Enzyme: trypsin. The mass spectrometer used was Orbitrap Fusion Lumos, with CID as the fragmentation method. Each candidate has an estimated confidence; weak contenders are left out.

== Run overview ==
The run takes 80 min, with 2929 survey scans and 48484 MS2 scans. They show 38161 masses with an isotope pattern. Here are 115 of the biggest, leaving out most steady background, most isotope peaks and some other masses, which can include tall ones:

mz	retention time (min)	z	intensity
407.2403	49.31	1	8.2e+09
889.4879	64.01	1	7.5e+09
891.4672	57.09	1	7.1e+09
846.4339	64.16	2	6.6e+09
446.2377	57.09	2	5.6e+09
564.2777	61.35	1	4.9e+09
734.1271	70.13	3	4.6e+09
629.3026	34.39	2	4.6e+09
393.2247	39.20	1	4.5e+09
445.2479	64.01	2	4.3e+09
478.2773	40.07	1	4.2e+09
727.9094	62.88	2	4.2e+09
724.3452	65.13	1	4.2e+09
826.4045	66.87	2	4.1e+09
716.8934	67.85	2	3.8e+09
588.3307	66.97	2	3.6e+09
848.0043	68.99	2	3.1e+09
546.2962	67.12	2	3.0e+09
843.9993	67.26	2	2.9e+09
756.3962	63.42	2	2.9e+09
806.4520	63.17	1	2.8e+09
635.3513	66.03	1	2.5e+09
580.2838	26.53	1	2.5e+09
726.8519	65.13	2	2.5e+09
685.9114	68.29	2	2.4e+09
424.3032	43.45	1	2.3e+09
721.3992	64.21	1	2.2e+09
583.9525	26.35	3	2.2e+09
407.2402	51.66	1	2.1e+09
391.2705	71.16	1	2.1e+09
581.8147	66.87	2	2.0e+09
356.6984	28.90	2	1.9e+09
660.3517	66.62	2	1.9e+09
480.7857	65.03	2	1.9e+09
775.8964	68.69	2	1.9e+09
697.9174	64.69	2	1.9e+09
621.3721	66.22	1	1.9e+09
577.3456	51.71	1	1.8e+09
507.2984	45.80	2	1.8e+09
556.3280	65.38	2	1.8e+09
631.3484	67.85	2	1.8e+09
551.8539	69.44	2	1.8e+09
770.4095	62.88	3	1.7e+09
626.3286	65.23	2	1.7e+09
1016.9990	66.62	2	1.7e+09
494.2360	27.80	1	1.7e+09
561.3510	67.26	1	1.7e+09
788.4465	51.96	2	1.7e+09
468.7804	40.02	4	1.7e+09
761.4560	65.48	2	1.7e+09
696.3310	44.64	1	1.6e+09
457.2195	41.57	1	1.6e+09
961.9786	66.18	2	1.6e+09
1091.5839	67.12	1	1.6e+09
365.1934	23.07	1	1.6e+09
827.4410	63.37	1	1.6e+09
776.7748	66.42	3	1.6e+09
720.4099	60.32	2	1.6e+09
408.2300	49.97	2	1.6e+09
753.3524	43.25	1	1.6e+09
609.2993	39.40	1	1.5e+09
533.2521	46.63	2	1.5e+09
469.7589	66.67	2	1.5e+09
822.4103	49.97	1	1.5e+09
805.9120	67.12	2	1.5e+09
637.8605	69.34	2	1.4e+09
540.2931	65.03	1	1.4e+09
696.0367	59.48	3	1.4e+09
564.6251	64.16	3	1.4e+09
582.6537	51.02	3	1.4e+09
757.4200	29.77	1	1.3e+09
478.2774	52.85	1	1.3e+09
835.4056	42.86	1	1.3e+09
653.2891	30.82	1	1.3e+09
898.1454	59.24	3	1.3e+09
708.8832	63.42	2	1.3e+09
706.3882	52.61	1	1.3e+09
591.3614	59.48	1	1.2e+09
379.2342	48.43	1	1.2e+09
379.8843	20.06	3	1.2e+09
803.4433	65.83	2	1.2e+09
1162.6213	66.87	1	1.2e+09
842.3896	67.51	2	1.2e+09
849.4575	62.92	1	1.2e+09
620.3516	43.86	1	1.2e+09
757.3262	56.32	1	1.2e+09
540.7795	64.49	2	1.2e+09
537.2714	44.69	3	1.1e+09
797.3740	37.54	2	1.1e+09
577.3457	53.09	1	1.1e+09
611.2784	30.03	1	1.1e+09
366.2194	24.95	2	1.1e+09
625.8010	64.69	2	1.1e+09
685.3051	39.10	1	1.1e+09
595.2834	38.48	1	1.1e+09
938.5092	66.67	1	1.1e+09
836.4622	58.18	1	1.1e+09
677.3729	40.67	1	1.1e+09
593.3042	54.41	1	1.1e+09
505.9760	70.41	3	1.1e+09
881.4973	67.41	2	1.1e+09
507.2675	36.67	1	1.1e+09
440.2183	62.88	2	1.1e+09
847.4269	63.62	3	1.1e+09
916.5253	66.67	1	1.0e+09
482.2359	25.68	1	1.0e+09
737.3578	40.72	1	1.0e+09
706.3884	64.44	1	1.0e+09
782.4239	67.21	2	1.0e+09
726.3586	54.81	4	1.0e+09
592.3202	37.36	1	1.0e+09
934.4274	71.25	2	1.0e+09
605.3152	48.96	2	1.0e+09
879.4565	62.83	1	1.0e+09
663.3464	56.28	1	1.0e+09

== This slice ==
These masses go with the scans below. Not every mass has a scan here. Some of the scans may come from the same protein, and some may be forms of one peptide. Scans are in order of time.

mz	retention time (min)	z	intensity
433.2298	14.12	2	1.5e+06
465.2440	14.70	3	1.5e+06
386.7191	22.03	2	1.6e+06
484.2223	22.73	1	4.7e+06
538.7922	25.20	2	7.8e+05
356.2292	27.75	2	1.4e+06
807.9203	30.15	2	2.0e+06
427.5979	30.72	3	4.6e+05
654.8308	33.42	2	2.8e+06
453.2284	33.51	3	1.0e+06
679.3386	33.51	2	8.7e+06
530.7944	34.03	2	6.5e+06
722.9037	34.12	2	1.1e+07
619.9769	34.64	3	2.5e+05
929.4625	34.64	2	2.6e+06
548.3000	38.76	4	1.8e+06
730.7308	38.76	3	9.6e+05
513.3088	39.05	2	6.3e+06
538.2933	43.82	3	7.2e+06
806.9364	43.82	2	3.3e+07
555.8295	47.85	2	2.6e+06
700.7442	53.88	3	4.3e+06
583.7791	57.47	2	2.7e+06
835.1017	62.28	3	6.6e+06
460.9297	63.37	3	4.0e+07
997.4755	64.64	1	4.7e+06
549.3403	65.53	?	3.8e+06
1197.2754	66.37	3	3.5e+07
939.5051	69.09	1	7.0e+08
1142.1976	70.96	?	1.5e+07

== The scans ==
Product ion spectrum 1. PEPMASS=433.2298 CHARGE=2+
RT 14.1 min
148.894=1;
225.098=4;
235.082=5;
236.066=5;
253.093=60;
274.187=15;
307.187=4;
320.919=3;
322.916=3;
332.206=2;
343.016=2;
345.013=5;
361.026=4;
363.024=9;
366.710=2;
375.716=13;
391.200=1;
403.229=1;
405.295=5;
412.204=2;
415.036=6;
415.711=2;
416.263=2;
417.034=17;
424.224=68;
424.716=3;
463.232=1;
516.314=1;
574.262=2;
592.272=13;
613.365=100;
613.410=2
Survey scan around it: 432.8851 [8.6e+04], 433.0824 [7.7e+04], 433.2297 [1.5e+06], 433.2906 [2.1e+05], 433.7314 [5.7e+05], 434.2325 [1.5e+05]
Peak identities: 225.098 a2, 235.082 b2-H2O, 253.093 b2, 274.187 y2, 307.187 y5²⁺, 366.710 y6-H2O²⁺, 375.716 y6²⁺, 403.229 y3, 424.224 precursor-H2O²⁺, 424.716 precursor-NH3²⁺, 463.232 b4, 516.314 y4, 574.262 b5-H2O, 592.272 b5, 613.365 y5
Call: DHPLEVR [0.99]
From: Copper-containing nitrite reductase (NVIE_019250, A0A060HHW1, Nitrososphaera viennensis)

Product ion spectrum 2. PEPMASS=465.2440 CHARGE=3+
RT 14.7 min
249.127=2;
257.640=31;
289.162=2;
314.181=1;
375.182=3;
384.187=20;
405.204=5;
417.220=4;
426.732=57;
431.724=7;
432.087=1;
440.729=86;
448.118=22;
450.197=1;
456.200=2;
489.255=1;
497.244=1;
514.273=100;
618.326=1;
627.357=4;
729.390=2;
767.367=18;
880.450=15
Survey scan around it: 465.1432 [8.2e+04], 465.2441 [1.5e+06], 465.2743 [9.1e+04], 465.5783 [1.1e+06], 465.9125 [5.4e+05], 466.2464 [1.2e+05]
Peak identities: 249.127 y4-NH3²⁺, 257.640 y4²⁺, 289.162 y2, 314.181 y5²⁺, 375.182 b7-H2O²⁺, 384.187 b7²⁺, 417.220 y3, 431.724 b8-H2O²⁺, 440.729 b8²⁺, 489.255 b9²⁺, 497.244 y4-NH3, 514.273 y4, 618.326 y10²⁺, 627.357 y5, 767.367 b7, 880.450 b8
Call: TGSHAEK(+56.03)IPQNR [0.40]; else something else [0.60]
From: Small ribosomal subunit protein eS19 (rps19e, A0A060HNG4, Nitrososphaera viennensis), if the peptide is right

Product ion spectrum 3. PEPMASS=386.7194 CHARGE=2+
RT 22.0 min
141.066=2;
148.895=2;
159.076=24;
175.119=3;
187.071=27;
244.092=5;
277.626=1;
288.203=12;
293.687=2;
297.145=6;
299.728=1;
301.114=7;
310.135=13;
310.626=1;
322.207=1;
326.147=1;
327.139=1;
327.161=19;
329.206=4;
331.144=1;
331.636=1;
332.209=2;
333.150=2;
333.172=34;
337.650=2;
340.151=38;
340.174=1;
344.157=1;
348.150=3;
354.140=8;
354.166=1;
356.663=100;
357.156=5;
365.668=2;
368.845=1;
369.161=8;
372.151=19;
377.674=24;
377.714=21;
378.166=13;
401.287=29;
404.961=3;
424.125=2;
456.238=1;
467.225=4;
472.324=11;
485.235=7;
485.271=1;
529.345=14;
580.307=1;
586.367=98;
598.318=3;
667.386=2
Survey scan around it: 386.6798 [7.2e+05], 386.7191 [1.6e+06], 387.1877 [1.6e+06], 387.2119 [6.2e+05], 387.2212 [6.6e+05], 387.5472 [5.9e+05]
Peak identities: 159.076 a2, 175.119 y1, 187.071 b2, 244.092 b3, 288.203 y2, 293.687 y6²⁺, 301.114 b4, 329.206 y7²⁺, 344.157 a5, 354.140 b5-H2O, 372.151 b5, 377.714 precursor-H2O²⁺, 401.287 y3, 467.225 b6-H2O, 472.324 y4, 485.235 b6, 529.345 y5, 580.307 b7-H2O, 586.367 y6, 598.318 b7
Call: DAGGAIIR [0.99]
From: Small ribosomal subunit protein eS19 (rps19e, A0A060HNG4, Nitrososphaera viennensis)

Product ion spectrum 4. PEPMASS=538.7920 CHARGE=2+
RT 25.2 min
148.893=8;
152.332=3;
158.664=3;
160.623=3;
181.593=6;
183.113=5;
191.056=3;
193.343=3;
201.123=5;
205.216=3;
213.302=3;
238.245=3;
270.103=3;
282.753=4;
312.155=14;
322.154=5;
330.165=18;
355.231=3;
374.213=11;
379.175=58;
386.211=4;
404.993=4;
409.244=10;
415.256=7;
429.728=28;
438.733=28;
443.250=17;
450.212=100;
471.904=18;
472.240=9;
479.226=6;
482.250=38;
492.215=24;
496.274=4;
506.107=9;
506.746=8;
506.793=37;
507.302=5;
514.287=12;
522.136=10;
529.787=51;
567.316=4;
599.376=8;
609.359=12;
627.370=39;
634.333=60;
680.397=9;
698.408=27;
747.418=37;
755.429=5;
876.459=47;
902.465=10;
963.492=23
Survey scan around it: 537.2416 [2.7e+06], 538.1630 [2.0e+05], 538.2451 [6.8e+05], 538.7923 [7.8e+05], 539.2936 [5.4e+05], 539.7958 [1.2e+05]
Peak identities: 183.113 b2-H2O, 201.123 b2, 312.155 b3-H2O, 322.154 y2, 330.165 b3, 374.213 y6²⁺, 379.175 y3, 415.256 a4, 429.728 y7-H2O²⁺, 438.733 y7²⁺, 443.250 b4, 450.212 y4, 482.250 y8²⁺, 506.793 precursor-CH4SO²⁺, 514.287 internal SELK(+56.03), 529.787 precursor-H2O²⁺, 599.376 a5, 609.359 b5-H2O, 627.370 b5, 634.333 y5, 680.397 b6-H2O, 698.408 b6, 747.418 y6, 755.429 b7, 876.459 y7, 902.465 b8, 963.492 y8
Call: ISELK(+56.03)AGM(+15.99)R [0.90]
From: Putative nucleic acid binding OB-fold tRNA/helicase-type (NVIE_009740, A0A060HPR7, Nitrososphaera viennensis)

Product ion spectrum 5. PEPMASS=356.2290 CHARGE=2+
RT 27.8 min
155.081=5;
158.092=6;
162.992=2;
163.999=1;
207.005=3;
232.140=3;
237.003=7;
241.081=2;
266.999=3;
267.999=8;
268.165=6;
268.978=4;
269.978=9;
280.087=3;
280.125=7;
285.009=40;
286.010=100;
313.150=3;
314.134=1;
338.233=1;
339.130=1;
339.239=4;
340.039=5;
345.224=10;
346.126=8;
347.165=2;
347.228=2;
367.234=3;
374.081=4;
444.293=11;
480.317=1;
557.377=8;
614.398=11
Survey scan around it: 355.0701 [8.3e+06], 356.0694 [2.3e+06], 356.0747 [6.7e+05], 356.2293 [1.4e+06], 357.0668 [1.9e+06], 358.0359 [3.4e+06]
Peak identities: 155.081 b2, 158.092 y1-NH3, 232.140 y2, 268.165 b3, 339.239 a4, 345.224 y3, 367.234 b4, 444.293 y4, 480.317 b5, 557.377 y5, 614.398 y6
Call: PGLVIGR [0.98]
From: Small ribosomal subunit protein uS3 (rps3p, A0A060HGH8, Nitrososphaera viennensis)

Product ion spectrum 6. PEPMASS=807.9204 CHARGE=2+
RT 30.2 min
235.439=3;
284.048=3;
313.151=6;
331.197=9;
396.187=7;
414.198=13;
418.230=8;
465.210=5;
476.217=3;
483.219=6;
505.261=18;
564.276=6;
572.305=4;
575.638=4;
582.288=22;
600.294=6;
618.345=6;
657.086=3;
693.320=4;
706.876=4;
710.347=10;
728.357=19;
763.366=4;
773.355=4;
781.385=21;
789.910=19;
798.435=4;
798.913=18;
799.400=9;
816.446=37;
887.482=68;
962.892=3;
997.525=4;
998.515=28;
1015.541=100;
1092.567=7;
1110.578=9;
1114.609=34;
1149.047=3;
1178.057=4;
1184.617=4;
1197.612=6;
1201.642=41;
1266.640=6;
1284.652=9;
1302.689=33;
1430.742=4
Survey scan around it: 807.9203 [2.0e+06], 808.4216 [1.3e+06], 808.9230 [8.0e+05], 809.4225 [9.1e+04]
Peak identities: 313.151 b4, 331.197 y3, 396.187 b5-H2O, 414.198 b5, 418.230 y4, 483.219 b6-H2O, 505.261 y5, 572.305 a7, 582.288 b7-H2O, 600.294 b7, 618.345 y6, 706.876 y15-H2O²⁺, 710.347 b8-H2O, 728.357 b8, 781.385 b9-H2O, 798.435 y8-H2O, 798.913 precursor-H2O²⁺, 799.400 b9, 816.446 y8, 887.482 y9, 997.525 y10-H2O, 998.515 y10-NH3, 1015.541 y10, 1092.567 b12-H2O, 1110.578 b12, 1114.609 y11, 1184.617 y12-NH3, 1197.612 b13, 1201.642 y12, 1266.640 b14-H2O, 1284.652 b14, 1302.689 y13, 1430.742 y15
Call: PSGATSVQAPTISSPSK [0.99]
From: Copper-containing nitrite reductase (NVIE_019250, A0A060HHW1, Nitrososphaera viennensis)

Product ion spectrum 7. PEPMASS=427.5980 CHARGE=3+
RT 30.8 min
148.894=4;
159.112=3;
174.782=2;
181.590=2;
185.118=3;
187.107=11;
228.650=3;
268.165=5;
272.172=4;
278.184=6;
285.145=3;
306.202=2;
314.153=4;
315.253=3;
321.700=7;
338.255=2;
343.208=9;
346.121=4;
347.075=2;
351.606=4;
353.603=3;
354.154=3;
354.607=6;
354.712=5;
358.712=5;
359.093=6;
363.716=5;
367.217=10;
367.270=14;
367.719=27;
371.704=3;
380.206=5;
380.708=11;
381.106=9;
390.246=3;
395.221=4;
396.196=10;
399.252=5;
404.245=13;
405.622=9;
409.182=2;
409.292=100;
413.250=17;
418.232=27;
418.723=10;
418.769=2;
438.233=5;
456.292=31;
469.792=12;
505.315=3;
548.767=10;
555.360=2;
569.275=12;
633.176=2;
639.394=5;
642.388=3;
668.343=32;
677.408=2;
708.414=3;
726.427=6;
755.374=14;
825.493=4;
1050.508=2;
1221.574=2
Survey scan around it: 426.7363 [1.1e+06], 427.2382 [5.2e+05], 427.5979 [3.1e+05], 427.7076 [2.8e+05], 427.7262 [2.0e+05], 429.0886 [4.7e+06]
Peak identities: 228.650 y4²⁺, 272.172 y2, 278.184 y5²⁺, 321.700 y6²⁺, 343.208 y3, 354.712 b7-H2O²⁺, 363.716 b7²⁺, 404.245 b8-H2O²⁺, 413.250 b8²⁺, 456.292 y4, 469.792 b9²⁺, 505.315 b10²⁺, 555.360 y5, 639.394 b6, 642.388 y6, 708.414 b7-H2O, 726.427 b7, 825.493 b8
Call: VRNIGVSVIAPR [0.90]
From: Small ribosomal subunit protein uS17 (rps17p, A0A060HH64, Nitrososphaera viennensis)

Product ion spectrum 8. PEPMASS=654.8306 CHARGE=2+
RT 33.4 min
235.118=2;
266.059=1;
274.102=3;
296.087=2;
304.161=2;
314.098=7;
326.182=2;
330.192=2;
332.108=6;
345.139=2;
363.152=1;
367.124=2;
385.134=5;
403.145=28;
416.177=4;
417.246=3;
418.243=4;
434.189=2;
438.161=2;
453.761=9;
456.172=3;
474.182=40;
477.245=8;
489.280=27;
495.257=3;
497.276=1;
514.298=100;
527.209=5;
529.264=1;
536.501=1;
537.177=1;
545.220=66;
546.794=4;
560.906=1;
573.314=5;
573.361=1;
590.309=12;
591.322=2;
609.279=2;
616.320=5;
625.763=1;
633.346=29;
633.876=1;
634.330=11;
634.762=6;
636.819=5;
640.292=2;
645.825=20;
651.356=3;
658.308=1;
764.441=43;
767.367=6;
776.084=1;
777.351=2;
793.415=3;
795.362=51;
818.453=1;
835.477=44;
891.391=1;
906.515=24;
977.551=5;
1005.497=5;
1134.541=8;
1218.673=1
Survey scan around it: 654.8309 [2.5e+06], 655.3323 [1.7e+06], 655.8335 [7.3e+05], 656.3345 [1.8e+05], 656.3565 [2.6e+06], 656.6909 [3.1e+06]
Peak identities: 235.118 internal HP, 274.102 internal SDA, 304.161 y2, 314.098 b3-H2O, 332.108 b3, 345.139 internal SDAA, 385.134 b4-H2O, 403.145 b4, 417.246 y3, 418.243 y7²⁺, 453.761 y8²⁺, 456.172 b5-H2O, 474.182 b5, 477.245 internal HPIE, 489.280 y9²⁺, 497.276 y4-NH3, 514.298 y4, 527.209 b6-H2O, 545.220 b6, 546.794 y10²⁺, 590.309 y11²⁺, 633.346 y5-H2O, 634.330 y5-NH3, 640.292 b7-H2O, 645.825 precursor-H2O²⁺, 651.356 y5, 658.308 b7, 764.441 y6, 767.367 a8, 777.351 b8-H2O, 795.362 b8, 818.453 y7-NH3, 835.477 y7, 906.515 y8, 977.551 y9, 1005.497 b10, 1134.541 b11
Call: (+42.01)-SSDAAALHPIER [0.99]
From: phenylalanine--tRNA ligase (pheS, A0A060HBR9, Nitrososphaera viennensis)

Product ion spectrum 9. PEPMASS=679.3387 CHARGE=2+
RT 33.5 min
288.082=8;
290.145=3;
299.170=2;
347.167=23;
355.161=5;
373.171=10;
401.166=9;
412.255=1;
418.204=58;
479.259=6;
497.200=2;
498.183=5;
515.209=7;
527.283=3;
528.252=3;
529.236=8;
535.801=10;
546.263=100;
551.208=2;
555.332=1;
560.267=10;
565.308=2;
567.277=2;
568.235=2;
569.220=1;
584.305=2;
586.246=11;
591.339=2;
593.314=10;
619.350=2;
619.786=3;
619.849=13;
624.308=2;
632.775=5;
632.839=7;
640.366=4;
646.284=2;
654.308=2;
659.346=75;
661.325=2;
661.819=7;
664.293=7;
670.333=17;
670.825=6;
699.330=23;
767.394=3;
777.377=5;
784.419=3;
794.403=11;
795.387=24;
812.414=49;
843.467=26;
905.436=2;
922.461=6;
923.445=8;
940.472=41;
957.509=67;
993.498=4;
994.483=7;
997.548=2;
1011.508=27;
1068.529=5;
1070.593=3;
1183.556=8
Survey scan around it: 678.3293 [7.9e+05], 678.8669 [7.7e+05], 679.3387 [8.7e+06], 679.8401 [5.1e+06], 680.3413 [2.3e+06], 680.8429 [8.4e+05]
Peak identities: 288.082 b3, 290.145 y2, 299.170 internal NK(+56.03), 347.167 y3, 373.171 a4, 401.166 b4, 412.255 internal INK(+56.03), 418.204 y4, 479.259 y8²⁺, 497.200 b5-H2O, 498.183 b5-NH3, 515.209 b5, 527.283 y9-NH3²⁺, 528.252 y5-H2O, 529.236 y5-NH3, 535.801 y9²⁺, 546.263 y5, 584.305 y10-H2O²⁺, 593.314 y10²⁺, 659.346 y6, 670.333 precursor-H2O²⁺, 670.825 precursor-NH3²⁺, 699.330 b6, 784.419 a7, 794.403 b7-H2O, 795.387 b7-NH3, 812.414 b7, 843.467 y7, 922.461 b8-H2O, 923.445 b8-NH3, 940.472 b8, 957.509 y8, 993.498 b9-H2O, 994.483 b9-NH3, 1011.508 b9, 1068.529 b10, 1070.593 y9, 1183.556 b11
Call: GDDINK(+56.03)IQAGDR [0.90]
From: Putative nucleic acid binding OB-fold tRNA/helicase-type (NVIE_009740, A0A060HPR7, Nitrososphaera viennensis)

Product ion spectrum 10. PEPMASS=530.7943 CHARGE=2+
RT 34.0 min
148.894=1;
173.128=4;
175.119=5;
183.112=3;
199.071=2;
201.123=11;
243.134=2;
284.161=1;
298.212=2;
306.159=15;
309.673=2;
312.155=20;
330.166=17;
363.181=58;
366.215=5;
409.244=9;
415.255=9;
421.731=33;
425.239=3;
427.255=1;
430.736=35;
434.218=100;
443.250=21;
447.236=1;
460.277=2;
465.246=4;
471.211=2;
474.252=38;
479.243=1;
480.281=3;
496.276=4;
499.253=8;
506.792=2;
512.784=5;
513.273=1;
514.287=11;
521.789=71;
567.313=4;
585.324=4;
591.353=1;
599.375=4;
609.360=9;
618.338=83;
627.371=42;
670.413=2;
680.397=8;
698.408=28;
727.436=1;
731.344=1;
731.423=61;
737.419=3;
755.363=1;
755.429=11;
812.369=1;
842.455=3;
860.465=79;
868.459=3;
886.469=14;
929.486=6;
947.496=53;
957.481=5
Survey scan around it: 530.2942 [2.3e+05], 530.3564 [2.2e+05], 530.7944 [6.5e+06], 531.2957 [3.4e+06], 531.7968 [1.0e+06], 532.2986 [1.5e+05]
Compared with scan 4, the neutral mass is about 16.00 Da lighter. Shared peaks include scan 4's b2, b3, b4, b5, b6 and b7. Moved by the same mass: scan 4's b8 to 886.469, y2 to 306.159, y3 to 363.181, y4 to 434.218, y5 to 618.338.
Peak identities: 173.128 a2, 175.119 y1, 183.112 b2-H2O, 201.123 b2, 243.134 internal EL, 298.212 internal LK(+56.03), 306.159 y2, 309.673 y5²⁺, 312.155 b3-H2O, 330.166 b3, 363.181 y3, 366.215 y6²⁺, 409.244 internal ELK(+56.03)-H2O, 415.255 a4, 421.731 y7-H2O²⁺, 425.239 b4-H2O, 427.255 internal ELK(+56.03), 430.736 y7²⁺, 434.218 y4, 443.250 b4, 465.246 y8-H2O²⁺, 474.252 y8²⁺, 514.287 internal SELK(+56.03), 521.789 precursor-H2O²⁺, 599.375 a5, 609.360 b5-H2O, 618.338 y5, 627.371 b5, 670.413 a6, 680.397 b6-H2O, 698.408 b6, 727.436 a7, 731.423 y6, 737.419 b7-H2O, 755.429 b7, 842.455 y7-H2O, 860.465 y7, 868.459 b8-H2O, 886.469 b8, 929.486 y8-H2O, 947.496 y8
Call: ISELK(+56.03)AGMR [0.90]
From: Putative nucleic acid binding OB-fold tRNA/helicase-type (NVIE_009740, A0A060HPR7, Nitrososphaera viennensis)

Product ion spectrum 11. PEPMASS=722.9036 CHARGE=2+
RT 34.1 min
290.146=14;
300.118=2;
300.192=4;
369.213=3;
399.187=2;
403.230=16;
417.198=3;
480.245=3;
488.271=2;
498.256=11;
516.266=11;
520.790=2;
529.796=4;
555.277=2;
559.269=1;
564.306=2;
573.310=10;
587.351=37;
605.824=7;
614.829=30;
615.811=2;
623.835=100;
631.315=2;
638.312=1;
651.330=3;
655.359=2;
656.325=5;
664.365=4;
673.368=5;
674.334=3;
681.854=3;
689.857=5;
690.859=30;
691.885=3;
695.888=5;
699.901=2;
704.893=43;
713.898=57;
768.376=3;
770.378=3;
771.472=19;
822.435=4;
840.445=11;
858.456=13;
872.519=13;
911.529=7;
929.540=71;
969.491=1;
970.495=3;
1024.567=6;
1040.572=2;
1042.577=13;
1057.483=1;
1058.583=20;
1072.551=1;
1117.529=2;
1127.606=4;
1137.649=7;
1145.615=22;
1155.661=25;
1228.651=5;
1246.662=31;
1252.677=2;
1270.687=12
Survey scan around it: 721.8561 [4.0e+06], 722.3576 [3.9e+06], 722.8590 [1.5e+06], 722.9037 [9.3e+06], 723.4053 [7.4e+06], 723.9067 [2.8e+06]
Peak identities: 290.146 y2, 300.192 b3, 369.213 b4-H2O, 403.230 y3, 417.198 internal VTSE, 488.271 a5, 498.256 b5-H2O, 516.266 b5, 520.790 y8-H2O²⁺, 529.796 y8²⁺, 555.277 b6-H2O, 564.306 y9-H2O²⁺, 573.310 y9²⁺, 587.351 y4, 614.829 y10-H2O²⁺, 623.835 y10²⁺, 656.325 b7-H2O, 664.365 y11-H2O²⁺, 673.368 y11²⁺, 674.334 b7, 713.898 precursor-H2O²⁺, 771.472 y5, 840.445 b8-H2O, 858.456 b8, 872.519 y6, 911.529 y7-H2O, 929.540 y7, 1024.567 b9-H2O, 1040.572 y8-H2O, 1042.577 b9, 1058.583 y8, 1127.606 y9-H2O, 1137.649 b10-H2O, 1145.615 y9, 1155.661 b10, 1228.651 y10-H2O, 1246.662 y10, 1252.677 b11-H2O, 1270.687 b11
Call: VVTSEGTK(+56.03)K(+56.03)LDR [0.90]
From: Small ribosomal subunit protein eS19 (rps19e, A0A060HNG4, Nitrososphaera viennensis)

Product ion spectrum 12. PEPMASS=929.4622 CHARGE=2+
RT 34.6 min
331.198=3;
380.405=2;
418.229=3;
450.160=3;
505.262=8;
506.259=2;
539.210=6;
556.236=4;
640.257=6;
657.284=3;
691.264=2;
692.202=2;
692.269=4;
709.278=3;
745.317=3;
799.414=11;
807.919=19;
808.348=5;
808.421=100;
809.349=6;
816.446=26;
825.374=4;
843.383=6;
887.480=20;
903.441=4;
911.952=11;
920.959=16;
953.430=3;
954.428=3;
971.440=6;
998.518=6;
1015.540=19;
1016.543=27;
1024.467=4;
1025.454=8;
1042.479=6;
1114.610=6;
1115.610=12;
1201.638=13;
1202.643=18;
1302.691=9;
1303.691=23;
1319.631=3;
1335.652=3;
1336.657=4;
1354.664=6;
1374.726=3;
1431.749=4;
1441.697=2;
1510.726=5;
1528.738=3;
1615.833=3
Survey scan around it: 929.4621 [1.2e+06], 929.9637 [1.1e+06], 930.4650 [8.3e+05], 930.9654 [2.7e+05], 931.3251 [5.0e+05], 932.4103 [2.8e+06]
Relative to scan 6, this peptide measures about 243.08 Da heavier. The peaks in common include that scan's y4, y5, y8, y9, y10, y11, y12 and y13. Moved by the same mass: scan 6's b4 to 556.236 (b6 here), b5 to 657.284 (b7 here), b7 to 843.383 (b9 here), b8 to 971.440 (b10 here), b9 to 1042.479 (b11 here).
Peak identities: 331.198 y3, 418.229 y4, 505.262 y5, 539.210 b6-NH3, 556.236 b6, 640.257 b7-NH3, 657.284 b7, 799.414 y8-NH3, 807.919 y17²⁺, 816.446 y8, 825.374 b9-H2O, 843.383 b9, 887.480 y9, 953.430 b10-H2O, 954.428 b10-H2O 13C, 971.440 b10, 998.518 y10-NH3, 1015.540 y10, 1024.467 b11-H2O, 1025.454 b11-NH3, 1042.479 b11, 1114.610 y11, 1201.638 y12, 1202.643 y12 13C, 1302.691 y13, 1335.652 b14-H2O, 1336.657 b14-H2O 13C
Call: QDPSGATSVQAPTISSPSK [0.99]
From: Copper-containing nitrite reductase (NVIE_019250, A0A060HHW1, Nitrososphaera viennensis)

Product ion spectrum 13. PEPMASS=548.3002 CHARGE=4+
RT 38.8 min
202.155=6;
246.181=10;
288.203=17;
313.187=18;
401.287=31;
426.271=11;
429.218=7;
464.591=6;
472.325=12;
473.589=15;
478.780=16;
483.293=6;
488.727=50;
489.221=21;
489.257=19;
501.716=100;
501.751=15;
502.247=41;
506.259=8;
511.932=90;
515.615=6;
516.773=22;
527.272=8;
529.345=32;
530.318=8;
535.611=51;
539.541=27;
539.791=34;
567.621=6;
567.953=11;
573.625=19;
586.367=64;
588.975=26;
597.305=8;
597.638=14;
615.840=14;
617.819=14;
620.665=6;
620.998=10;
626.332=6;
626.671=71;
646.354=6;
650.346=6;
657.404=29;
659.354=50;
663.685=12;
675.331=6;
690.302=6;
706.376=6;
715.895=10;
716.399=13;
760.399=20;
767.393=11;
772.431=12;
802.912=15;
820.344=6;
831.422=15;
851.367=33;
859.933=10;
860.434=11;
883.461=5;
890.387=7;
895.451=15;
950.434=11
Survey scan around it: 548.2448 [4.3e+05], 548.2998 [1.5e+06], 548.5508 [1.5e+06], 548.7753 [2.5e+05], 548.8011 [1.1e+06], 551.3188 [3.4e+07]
Against scan 3, this peptide measures about 1417.75 Da heavier. Recurring here: that scan's y2, y3, y4, y5 and y6.
Peak identities: 288.203 y2, 313.187 b2, 401.287 y3, 426.271 b3, 472.325 y4, 473.589 b11³⁺, 478.780 y9²⁺, 483.293 b4, 511.932 b12³⁺, 515.615 y14³⁺, 529.345 y5, 535.611 b13³⁺, 573.625 b15³⁺, 586.367 y6, 588.975 y16³⁺, 597.305 b16³⁺, 597.638 b16³⁺ 13C, 615.840 y11²⁺, 617.819 b10²⁺, 626.671 y17³⁺, 646.354 b5, 650.346 y12-H2O²⁺, 657.404 y7, 659.354 y12²⁺, 715.895 y13²⁺, 716.399 y13²⁺ 13C, 760.399 b6, 767.393 b12²⁺, 772.431 y8, 802.912 b13²⁺, 831.422 b14²⁺, 859.933 b15²⁺, 860.434 b15²⁺ 13C, 895.451 b16²⁺
Call: K(+56.03)QIGYNLSHHK(+56.03)DAGGAIIR [0.90]
From: Small ribosomal subunit protein eS19 (rps19e, A0A060HNG4, Nitrososphaera viennensis)

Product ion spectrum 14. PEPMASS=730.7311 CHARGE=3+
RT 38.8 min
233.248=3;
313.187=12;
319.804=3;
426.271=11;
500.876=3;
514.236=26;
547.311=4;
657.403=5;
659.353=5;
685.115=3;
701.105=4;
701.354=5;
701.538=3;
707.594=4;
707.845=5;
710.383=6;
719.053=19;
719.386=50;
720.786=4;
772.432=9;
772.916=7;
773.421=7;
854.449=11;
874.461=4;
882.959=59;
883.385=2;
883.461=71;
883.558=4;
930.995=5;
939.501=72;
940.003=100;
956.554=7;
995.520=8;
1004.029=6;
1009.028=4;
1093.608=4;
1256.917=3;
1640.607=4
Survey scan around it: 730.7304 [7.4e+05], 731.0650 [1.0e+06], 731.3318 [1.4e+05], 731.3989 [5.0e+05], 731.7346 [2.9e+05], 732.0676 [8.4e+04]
The same neutral mass as scan 13, at another charge and at about the same time. Recurring here: scan 13's b2, b3, y7, y8 and y12²⁺.
Peak identities: 313.187 b2, 426.271 b3, 547.311 y10²⁺, 657.403 y7, 659.353 y12²⁺, 772.432 y8, 772.916 y14²⁺, 773.421 y14²⁺ 13C, 854.449 y15²⁺, 882.959 y16²⁺, 883.461 y16²⁺ 13C, 930.995 y17-NH3²⁺, 939.501 y17²⁺, 940.003 y17²⁺ 13C, 956.554 y9, 1093.608 y10
Call: K(+56.03)QIGYNLSHHK(+56.03)DAGGAIIR [0.90]
From: Small ribosomal subunit protein eS19 (rps19e, A0A060HNG4, Nitrososphaera viennensis)

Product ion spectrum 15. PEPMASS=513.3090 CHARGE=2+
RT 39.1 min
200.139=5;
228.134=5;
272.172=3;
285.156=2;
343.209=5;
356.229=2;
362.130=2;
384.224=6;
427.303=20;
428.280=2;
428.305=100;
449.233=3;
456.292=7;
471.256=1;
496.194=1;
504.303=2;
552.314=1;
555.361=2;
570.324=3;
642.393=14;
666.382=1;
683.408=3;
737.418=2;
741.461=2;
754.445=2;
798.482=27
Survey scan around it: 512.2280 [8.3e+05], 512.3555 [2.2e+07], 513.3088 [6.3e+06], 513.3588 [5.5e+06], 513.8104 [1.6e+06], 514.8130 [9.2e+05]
Compared with scan 7, this peptide measures about 255.17 Da lighter. The peaks in common include that scan's y2, y3, y4, y5 and y6. Shifted by that mass: scan 7's b6 to 384.224 (b4 here), b7 to 471.256 (b5 here), b8 to 570.324 (b6 here).
Peak identities: 200.139 a2, 228.134 b2, 272.172 y2, 285.156 b3, 343.209 y3, 356.229 a4, 384.224 b4, 456.292 y4, 471.256 b5, 504.303 precursor-H2O²⁺, 552.314 b6-H2O, 555.361 y5, 570.324 b6, 642.393 y6, 666.382 b7-NH3, 683.408 b7, 737.418 b8-NH3, 741.461 y7, 754.445 b8, 798.482 y8
Call: NIGVSVIAPR [0.99]
From: Small ribosomal subunit protein uS17 (rps17p, A0A060HH64, Nitrososphaera viennensis)

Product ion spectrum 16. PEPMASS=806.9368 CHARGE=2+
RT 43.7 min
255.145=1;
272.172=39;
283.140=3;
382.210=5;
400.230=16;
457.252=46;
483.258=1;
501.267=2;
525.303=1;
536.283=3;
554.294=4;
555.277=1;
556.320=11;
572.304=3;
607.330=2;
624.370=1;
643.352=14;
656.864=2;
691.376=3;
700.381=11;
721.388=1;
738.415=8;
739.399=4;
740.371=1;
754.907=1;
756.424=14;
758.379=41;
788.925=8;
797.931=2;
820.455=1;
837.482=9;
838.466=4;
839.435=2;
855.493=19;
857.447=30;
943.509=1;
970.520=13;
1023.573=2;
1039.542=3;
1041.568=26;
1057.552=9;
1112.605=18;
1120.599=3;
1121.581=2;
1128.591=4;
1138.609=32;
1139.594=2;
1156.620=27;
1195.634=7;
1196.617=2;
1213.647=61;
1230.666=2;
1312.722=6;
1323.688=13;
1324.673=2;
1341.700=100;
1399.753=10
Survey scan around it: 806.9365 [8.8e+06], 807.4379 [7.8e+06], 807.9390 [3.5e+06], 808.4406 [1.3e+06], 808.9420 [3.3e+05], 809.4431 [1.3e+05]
Peak identities: 255.145 y2-NH3, 272.172 y2, 283.140 b3-H2O, 382.210 b4-H2O, 400.230 y3, 457.252 y4, 483.258 b5-H2O, 501.267 b5, 554.294 b6-H2O, 555.277 b6-NH3, 556.320 y5, 572.304 b6, 607.330 b12²⁺, 643.352 y6, 656.864 y12²⁺, 691.376 y13-H2O²⁺, 700.381 y13²⁺, 738.415 b7-H2O, 739.399 b7-NH3, 740.371 y7-H2O, 756.424 b7, 758.379 y7, 797.931 precursor-H2O²⁺, 837.482 b8-H2O, 838.466 b8-NH3, 839.435 y8-H2O, 855.493 b8, 857.447 y8, 970.520 b9, 1039.542 b10-H2O, 1041.568 y9, 1057.552 b10, 1112.605 y10, 1138.609 b11-H2O, 1139.594 b11-NH3, 1156.620 b11, 1195.634 b12-H2O, 1196.617 b12-NH3, 1213.647 b12, 1312.722 y12, 1323.688 b13-H2O, 1324.673 b13-NH3, 1341.700 b13, 1399.753 y13
Call: NVSVTAK(+56.03)VDSVGQPR [0.90]
From: Putative nucleic acid binding OB-fold tRNA/helicase-type (NVIE_009740, A0A060HPR7, Nitrososphaera viennensis)

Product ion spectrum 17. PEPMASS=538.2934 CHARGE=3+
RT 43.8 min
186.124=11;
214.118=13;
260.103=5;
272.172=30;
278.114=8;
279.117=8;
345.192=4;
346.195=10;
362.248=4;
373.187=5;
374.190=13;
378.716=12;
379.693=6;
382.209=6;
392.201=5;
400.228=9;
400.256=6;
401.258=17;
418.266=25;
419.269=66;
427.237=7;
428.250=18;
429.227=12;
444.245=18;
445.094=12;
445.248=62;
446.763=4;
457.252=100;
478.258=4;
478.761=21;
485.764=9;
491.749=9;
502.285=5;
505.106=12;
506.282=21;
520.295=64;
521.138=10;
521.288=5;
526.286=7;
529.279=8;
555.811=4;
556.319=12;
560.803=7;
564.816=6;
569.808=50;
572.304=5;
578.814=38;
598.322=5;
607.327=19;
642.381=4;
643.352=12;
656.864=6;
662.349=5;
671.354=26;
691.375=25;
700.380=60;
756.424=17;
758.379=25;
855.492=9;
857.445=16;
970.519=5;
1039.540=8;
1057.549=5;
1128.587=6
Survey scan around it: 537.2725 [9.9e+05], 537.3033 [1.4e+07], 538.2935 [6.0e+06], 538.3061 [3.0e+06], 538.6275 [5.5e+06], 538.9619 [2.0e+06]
Same neutral mass as scan 16, in a different charge state and at about the same time. Shared peaks include scan 16's y3, y4, y5, y6, y7, y8, y12²⁺ and y13²⁺.
Peak identities: 186.124 a2, 214.118 b2, 272.172 y2, 378.716 b7²⁺, 379.693 y7²⁺, 382.209 b4-H2O, 400.228 y3, 428.250 b8²⁺, 429.227 y8²⁺, 457.252 y4, 485.764 b9²⁺, 521.288 y9²⁺, 529.279 b10²⁺, 556.319 y5, 569.808 b11-H2O²⁺, 572.304 b6, 578.814 b11²⁺, 598.322 b12-H2O²⁺, 607.327 b12²⁺, 643.352 y6, 656.864 y12²⁺, 662.349 b13-H2O²⁺, 671.354 b13²⁺, 691.375 y13-H2O²⁺, 700.380 y13²⁺, 756.424 b7, 758.379 y7, 855.492 b8, 857.445 y8, 970.519 b9, 1039.540 b10-H2O, 1057.549 b10
Call: NVSVTAK(+56.03)VDSVGQPR [0.55]; else something else [0.45]
From: Putative nucleic acid binding OB-fold tRNA/helicase-type (NVIE_009740, A0A060HPR7, Nitrososphaera viennensis), if the peptide is right

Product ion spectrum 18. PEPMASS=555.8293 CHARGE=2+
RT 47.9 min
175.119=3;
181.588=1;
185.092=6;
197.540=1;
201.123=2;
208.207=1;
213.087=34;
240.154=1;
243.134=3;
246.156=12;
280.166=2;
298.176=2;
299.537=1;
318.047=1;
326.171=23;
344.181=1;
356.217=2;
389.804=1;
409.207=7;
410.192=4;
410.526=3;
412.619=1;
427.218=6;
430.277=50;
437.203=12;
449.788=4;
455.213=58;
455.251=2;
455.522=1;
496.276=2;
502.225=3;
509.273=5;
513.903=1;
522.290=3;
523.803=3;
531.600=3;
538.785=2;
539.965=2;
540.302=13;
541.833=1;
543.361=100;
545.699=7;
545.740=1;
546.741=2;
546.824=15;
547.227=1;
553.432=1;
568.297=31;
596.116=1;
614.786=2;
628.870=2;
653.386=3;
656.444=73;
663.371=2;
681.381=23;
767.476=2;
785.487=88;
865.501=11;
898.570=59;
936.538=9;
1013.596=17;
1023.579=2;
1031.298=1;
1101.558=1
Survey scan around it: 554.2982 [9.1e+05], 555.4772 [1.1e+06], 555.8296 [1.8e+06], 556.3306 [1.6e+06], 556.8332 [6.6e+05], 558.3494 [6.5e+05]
Peak identities: 175.119 y1, 185.092 a2, 213.087 b2, 243.134 internal IE, 246.156 y2, 298.176 a3, 326.171 b3, 356.217 internal IEI, 427.218 a4, 430.277 y3, 437.203 b4-H2O, 449.788 y7²⁺, 455.213 b4, 540.302 a5, 543.361 y4, 546.824 precursor-H2O²⁺, 568.297 b5, 653.386 a6, 656.444 y5, 663.371 b6-H2O, 681.381 b6, 767.476 y6-H2O, 785.487 y6, 865.501 b7, 898.570 y7, 936.538 b8, 1013.596 y8
Call: PDIEIIK(+56.03)AR [0.90]
From: Double-stranded DNA-binding protein (NVIE_015190, A0A060HGN1, Nitrososphaera viennensis)

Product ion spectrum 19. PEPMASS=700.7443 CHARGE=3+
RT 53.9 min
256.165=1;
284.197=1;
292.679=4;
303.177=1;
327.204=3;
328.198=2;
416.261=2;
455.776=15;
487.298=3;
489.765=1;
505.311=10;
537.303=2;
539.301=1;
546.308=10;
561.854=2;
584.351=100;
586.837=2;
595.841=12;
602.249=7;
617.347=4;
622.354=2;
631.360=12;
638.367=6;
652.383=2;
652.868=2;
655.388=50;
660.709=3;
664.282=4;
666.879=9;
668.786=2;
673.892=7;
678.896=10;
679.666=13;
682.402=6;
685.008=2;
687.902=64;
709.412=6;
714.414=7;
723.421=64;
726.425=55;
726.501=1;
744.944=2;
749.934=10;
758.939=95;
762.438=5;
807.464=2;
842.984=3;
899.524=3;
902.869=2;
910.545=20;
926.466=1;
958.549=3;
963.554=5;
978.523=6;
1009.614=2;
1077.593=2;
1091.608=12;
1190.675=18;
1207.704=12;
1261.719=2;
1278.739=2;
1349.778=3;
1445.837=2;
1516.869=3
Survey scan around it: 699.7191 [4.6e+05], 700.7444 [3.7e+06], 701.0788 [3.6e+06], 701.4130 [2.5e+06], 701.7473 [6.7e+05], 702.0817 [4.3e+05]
Peak identities: 256.165 internal K(+56.03)A, 284.197 internal VK(+56.03), 292.679 y5²⁺, 303.177 y2, 327.204 internal K(+56.03)AA, 328.198 y6²⁺, 416.261 y3, 455.776 y8²⁺, 487.298 y4, 489.765 b8²⁺, 505.311 y9²⁺, 537.303 b9-H2O²⁺, 546.308 b9²⁺, 561.854 y10²⁺, 584.351 y5, 586.837 b10-H2O²⁺, 595.841 b10²⁺, 638.367 y6-NH3, 655.388 y6, 678.896 b11-H2O²⁺, 687.902 b11²⁺, 714.414 b12-H2O²⁺, 723.421 b12²⁺, 726.425 y7, 749.934 b13-H2O²⁺, 758.939 b13²⁺, 807.464 b14²⁺, 842.984 b15²⁺, 899.524 b16²⁺, 910.545 y8, 958.549 y16²⁺, 963.554 b17²⁺, 978.523 b8, 1009.614 y9, 1091.608 b9, 1190.675 b10, 1445.837 b12, 1516.869 b13
Call: LATEIHK(+56.03)ELVK(+56.03)AAPALQR [0.30]; else something else [0.70]
From: Small ribosomal subunit protein eS19 (rps19e, A0A060HNG4, Nitrososphaera viennensis), if the peptide is right

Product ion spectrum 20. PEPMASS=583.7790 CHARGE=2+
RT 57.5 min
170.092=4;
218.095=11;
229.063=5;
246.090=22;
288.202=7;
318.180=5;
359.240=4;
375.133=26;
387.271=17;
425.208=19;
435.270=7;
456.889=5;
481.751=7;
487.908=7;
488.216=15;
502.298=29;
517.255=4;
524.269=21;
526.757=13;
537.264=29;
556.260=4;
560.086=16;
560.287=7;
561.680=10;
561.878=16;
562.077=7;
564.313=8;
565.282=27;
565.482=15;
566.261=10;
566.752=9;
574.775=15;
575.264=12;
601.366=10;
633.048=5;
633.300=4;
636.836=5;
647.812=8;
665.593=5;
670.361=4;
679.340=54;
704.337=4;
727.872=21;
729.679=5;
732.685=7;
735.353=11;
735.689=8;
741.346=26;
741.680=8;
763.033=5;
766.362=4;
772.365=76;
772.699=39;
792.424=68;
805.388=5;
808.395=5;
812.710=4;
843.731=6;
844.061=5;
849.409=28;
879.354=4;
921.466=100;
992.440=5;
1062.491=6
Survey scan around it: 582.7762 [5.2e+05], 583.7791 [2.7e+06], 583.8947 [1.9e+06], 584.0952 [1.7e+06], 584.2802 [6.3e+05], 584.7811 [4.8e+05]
Peak identities: 218.095 a2, 229.063 b2-NH3, 246.090 b2, 288.202 y2, 375.133 b3, 435.270 y3, 488.216 b4, 526.757 y8²⁺, 564.313 y4, 574.775 precursor-H2O²⁺, 575.264 precursor-NH3²⁺, 679.340 y5, 792.424 y6, 879.354 b7, 921.466 y7, 992.440 b8
Call: NMEIDEFLR [0.99]
From: Small ribosomal subunit protein uS3 (rps3p, A0A060HGH8, Nitrososphaera viennensis)

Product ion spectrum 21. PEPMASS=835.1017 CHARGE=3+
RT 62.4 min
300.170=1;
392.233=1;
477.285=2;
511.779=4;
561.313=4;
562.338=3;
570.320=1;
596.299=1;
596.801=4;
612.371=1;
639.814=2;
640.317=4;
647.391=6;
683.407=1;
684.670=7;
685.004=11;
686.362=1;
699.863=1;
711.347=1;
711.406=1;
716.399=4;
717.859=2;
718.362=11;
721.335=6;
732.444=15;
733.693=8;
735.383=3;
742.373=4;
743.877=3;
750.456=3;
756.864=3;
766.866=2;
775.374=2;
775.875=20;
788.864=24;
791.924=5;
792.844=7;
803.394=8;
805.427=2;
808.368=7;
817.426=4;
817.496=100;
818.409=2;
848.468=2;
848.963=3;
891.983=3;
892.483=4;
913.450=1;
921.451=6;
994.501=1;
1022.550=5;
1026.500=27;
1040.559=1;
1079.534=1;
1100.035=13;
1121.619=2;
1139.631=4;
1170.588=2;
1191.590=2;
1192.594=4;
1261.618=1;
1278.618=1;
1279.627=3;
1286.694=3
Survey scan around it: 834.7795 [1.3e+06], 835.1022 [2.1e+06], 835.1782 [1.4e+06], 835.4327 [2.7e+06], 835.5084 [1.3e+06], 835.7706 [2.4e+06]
Peak identities: 612.371 b5, 683.407 b6, 699.863 b14²⁺, 721.335 y7, 735.383 b15²⁺, 791.924 b16²⁺, 803.394 y16²⁺, 808.368 y8, 848.468 b17²⁺, 848.963 b17²⁺ 13C, 891.983 b18²⁺, 892.483 b18²⁺ 13C, 921.451 y9, 1170.588 b24-NH3²⁺
Call: TVNLK(+56.03)AGGTNTVADAIISDDSGSIK [0.30]; else something else [0.70]
From: Putative nucleic acid binding OB-fold tRNA/helicase-type (NVIE_009740, A0A060HPR7, Nitrososphaera viennensis), if the peptide is right

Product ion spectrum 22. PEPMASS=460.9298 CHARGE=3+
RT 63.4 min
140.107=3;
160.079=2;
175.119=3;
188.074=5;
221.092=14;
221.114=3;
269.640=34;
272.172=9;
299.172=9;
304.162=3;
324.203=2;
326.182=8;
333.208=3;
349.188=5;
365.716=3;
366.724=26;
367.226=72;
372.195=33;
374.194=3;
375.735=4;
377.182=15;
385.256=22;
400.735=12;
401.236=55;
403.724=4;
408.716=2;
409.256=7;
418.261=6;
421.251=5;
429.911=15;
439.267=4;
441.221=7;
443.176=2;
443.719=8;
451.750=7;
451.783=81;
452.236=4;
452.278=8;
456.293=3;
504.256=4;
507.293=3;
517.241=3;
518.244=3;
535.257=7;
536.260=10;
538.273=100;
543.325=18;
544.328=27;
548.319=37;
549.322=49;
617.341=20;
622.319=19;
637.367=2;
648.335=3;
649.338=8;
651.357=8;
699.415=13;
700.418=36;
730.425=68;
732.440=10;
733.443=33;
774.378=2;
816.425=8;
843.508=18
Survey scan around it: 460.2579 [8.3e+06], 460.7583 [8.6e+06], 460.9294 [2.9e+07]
Peak identities: -
Call: no confident match

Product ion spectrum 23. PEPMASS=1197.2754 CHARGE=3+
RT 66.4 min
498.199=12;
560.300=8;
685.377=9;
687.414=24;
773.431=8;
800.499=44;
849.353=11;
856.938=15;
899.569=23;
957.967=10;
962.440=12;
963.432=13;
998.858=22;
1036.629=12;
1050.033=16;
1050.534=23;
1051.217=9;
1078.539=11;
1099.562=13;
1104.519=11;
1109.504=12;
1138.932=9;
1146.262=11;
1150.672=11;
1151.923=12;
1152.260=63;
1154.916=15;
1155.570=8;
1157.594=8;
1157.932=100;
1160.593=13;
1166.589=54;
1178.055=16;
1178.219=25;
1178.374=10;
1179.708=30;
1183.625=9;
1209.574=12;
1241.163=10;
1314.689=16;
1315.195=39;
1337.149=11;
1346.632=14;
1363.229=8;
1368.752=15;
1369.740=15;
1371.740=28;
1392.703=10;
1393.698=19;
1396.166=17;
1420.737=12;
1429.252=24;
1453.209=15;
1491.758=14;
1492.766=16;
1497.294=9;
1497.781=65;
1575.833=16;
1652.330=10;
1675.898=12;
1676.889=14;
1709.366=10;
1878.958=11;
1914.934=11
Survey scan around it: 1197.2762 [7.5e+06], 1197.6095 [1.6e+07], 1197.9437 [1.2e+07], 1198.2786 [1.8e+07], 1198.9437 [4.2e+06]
Peak identities: 685.377 b7, 773.431 y14²⁺, 1157.594 b12, 1160.593 y10, 1363.229 b28-H2O²⁺, 1453.209 y28²⁺
Call: TVN(+0.98)LKAGGTNTVADAIISDDSGSIKLSLWGDDINK [0.15]; else TVNLKAGGTN(+0.98)TVADAIISDDSGSIKLSLWGDDINK [0.15]; else TVNLKAGGTNTVADAIISDDSGSIKLSLWGDDINK via the M+1 peak [0.10]; else TVNLKAGGTNTVADAIISDDSGSIKLSLWGDDIN(+0.98)K [0.05]; else something else [0.55]
The extra dalton could be deamidation or an isotope peak.
From: Putative nucleic acid binding OB-fold tRNA/helicase-type (NVIE_009740, A0A060HPR7, Nitrososphaera viennensis), if the peptide is right

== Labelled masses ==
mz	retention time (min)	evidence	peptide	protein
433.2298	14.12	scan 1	DHPLEVR	Copper-containing nitrite reductase (A0A060HHW1)
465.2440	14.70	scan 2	TGSHAEK(+56.03)IPQNR (only a guess)	rps19e, if the peptide is right
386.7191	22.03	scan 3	DAGGAIIR	rps19e
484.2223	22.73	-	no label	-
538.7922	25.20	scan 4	ISELK(+56.03)AGM(+15.99)R	Putative nucleic acid binding OB-fold tRNA/helicase-type (A0A060HPR7)
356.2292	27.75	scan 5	PGLVIGR	rps3p
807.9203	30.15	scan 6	PSGATSVQAPTISSPSK	Copper-containing nitrite reductase (A0A060HHW1)
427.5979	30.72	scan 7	VRNIGVSVIAPR	rps17p
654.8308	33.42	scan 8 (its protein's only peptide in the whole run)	(+42.01)-SSDAAALHPIER	pheS (rests on one peptide)
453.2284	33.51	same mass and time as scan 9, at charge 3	GDDINK(+56.03)IQAGDR	Putative nucleic acid binding OB-fold tRNA/helicase-type (A0A060HPR7)
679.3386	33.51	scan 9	GDDINK(+56.03)IQAGDR	Putative nucleic acid binding OB-fold tRNA/helicase-type (A0A060HPR7)
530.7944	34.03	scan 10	ISELK(+56.03)AGMR	Putative nucleic acid binding OB-fold tRNA/helicase-type (A0A060HPR7)
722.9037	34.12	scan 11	VVTSEGTK(+56.03)K(+56.03)LDR	rps19e
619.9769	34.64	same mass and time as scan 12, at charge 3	QDPSGATSVQAPTISSPSK	Copper-containing nitrite reductase (A0A060HHW1)
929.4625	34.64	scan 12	QDPSGATSVQAPTISSPSK	Copper-containing nitrite reductase (A0A060HHW1)
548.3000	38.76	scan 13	K(+56.03)QIGYNLSHHK(+56.03)DAGGAIIR	rps19e
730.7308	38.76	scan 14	K(+56.03)QIGYNLSHHK(+56.03)DAGGAIIR	rps19e
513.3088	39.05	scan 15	NIGVSVIAPR	rps17p
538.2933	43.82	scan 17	NVSVTAK(+56.03)VDSVGQPR (uncertain)	Putative nucleic acid binding OB-fold tRNA/helicase-type (A0A060HPR7), if the peptide is right
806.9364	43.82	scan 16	NVSVTAK(+56.03)VDSVGQPR	Putative nucleic acid binding OB-fold tRNA/helicase-type (A0A060HPR7)
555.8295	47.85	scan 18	PDIEIIK(+56.03)AR	Double-stranded DNA-binding protein (A0A060HGN1)
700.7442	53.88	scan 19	LATEIHK(+56.03)ELVK(+56.03)AAPALQR (only a guess)	rps19e, if the peptide is right
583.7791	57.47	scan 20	NMEIDEFLR	rps3p
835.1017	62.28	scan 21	TVNLK(+56.03)AGGTNTVADAIISDDSGSIK (only a guess)	Putative nucleic acid binding OB-fold tRNA/helicase-type (A0A060HPR7), if the peptide is right
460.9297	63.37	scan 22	no label	-
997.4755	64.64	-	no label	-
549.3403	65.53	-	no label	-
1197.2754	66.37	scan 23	TVN(+0.98)LKAGGTNTVADAIISDDSGSIKLSLWGDDINK (only a guess)	Putative nucleic acid binding OB-fold tRNA/helicase-type (A0A060HPR7), if the peptide is right
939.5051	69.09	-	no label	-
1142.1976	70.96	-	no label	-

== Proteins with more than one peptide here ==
- Scans 1, 6 and 12: 3 peptides of Copper-containing nitrite reductase (NVIE_019250, A0A060HHW1, Nitrososphaera viennensis). These scans cover residues 211-217 and 336-354 of its 468 residues.
- Scans 3, 11, 13 and 14: 3 peptides of Small ribosomal subunit protein eS19 (rps19e, A0A060HNG4, Nitrososphaera viennensis). These scans cover residues 81-99 and 120-131 of its 151 residues. Scans 2 and 19 may belong here too.
- Scans 4, 9, 10 and 16: 3 peptides of Putative nucleic acid binding OB-fold tRNA/helicase-type (NVIE_009740, A0A060HPR7, Nitrososphaera viennensis). These scans cover residues 3-26 and 56-67 of its 95 residues. Scans 17, 21 and 23 may belong here too.
- Scans 5 and 20: 2 peptides of Small ribosomal subunit protein uS3 (rps3p, A0A060HGH8, Nitrososphaera viennensis). These scans cover residues 14-22 and 51-57 of its 232 residues.
- Scans 7 and 15: 2 peptides of Small ribosomal subunit protein uS17 (rps17p, A0A060HH64, Nitrososphaera viennensis). These scans cover residues 2-13 of its 113 residues.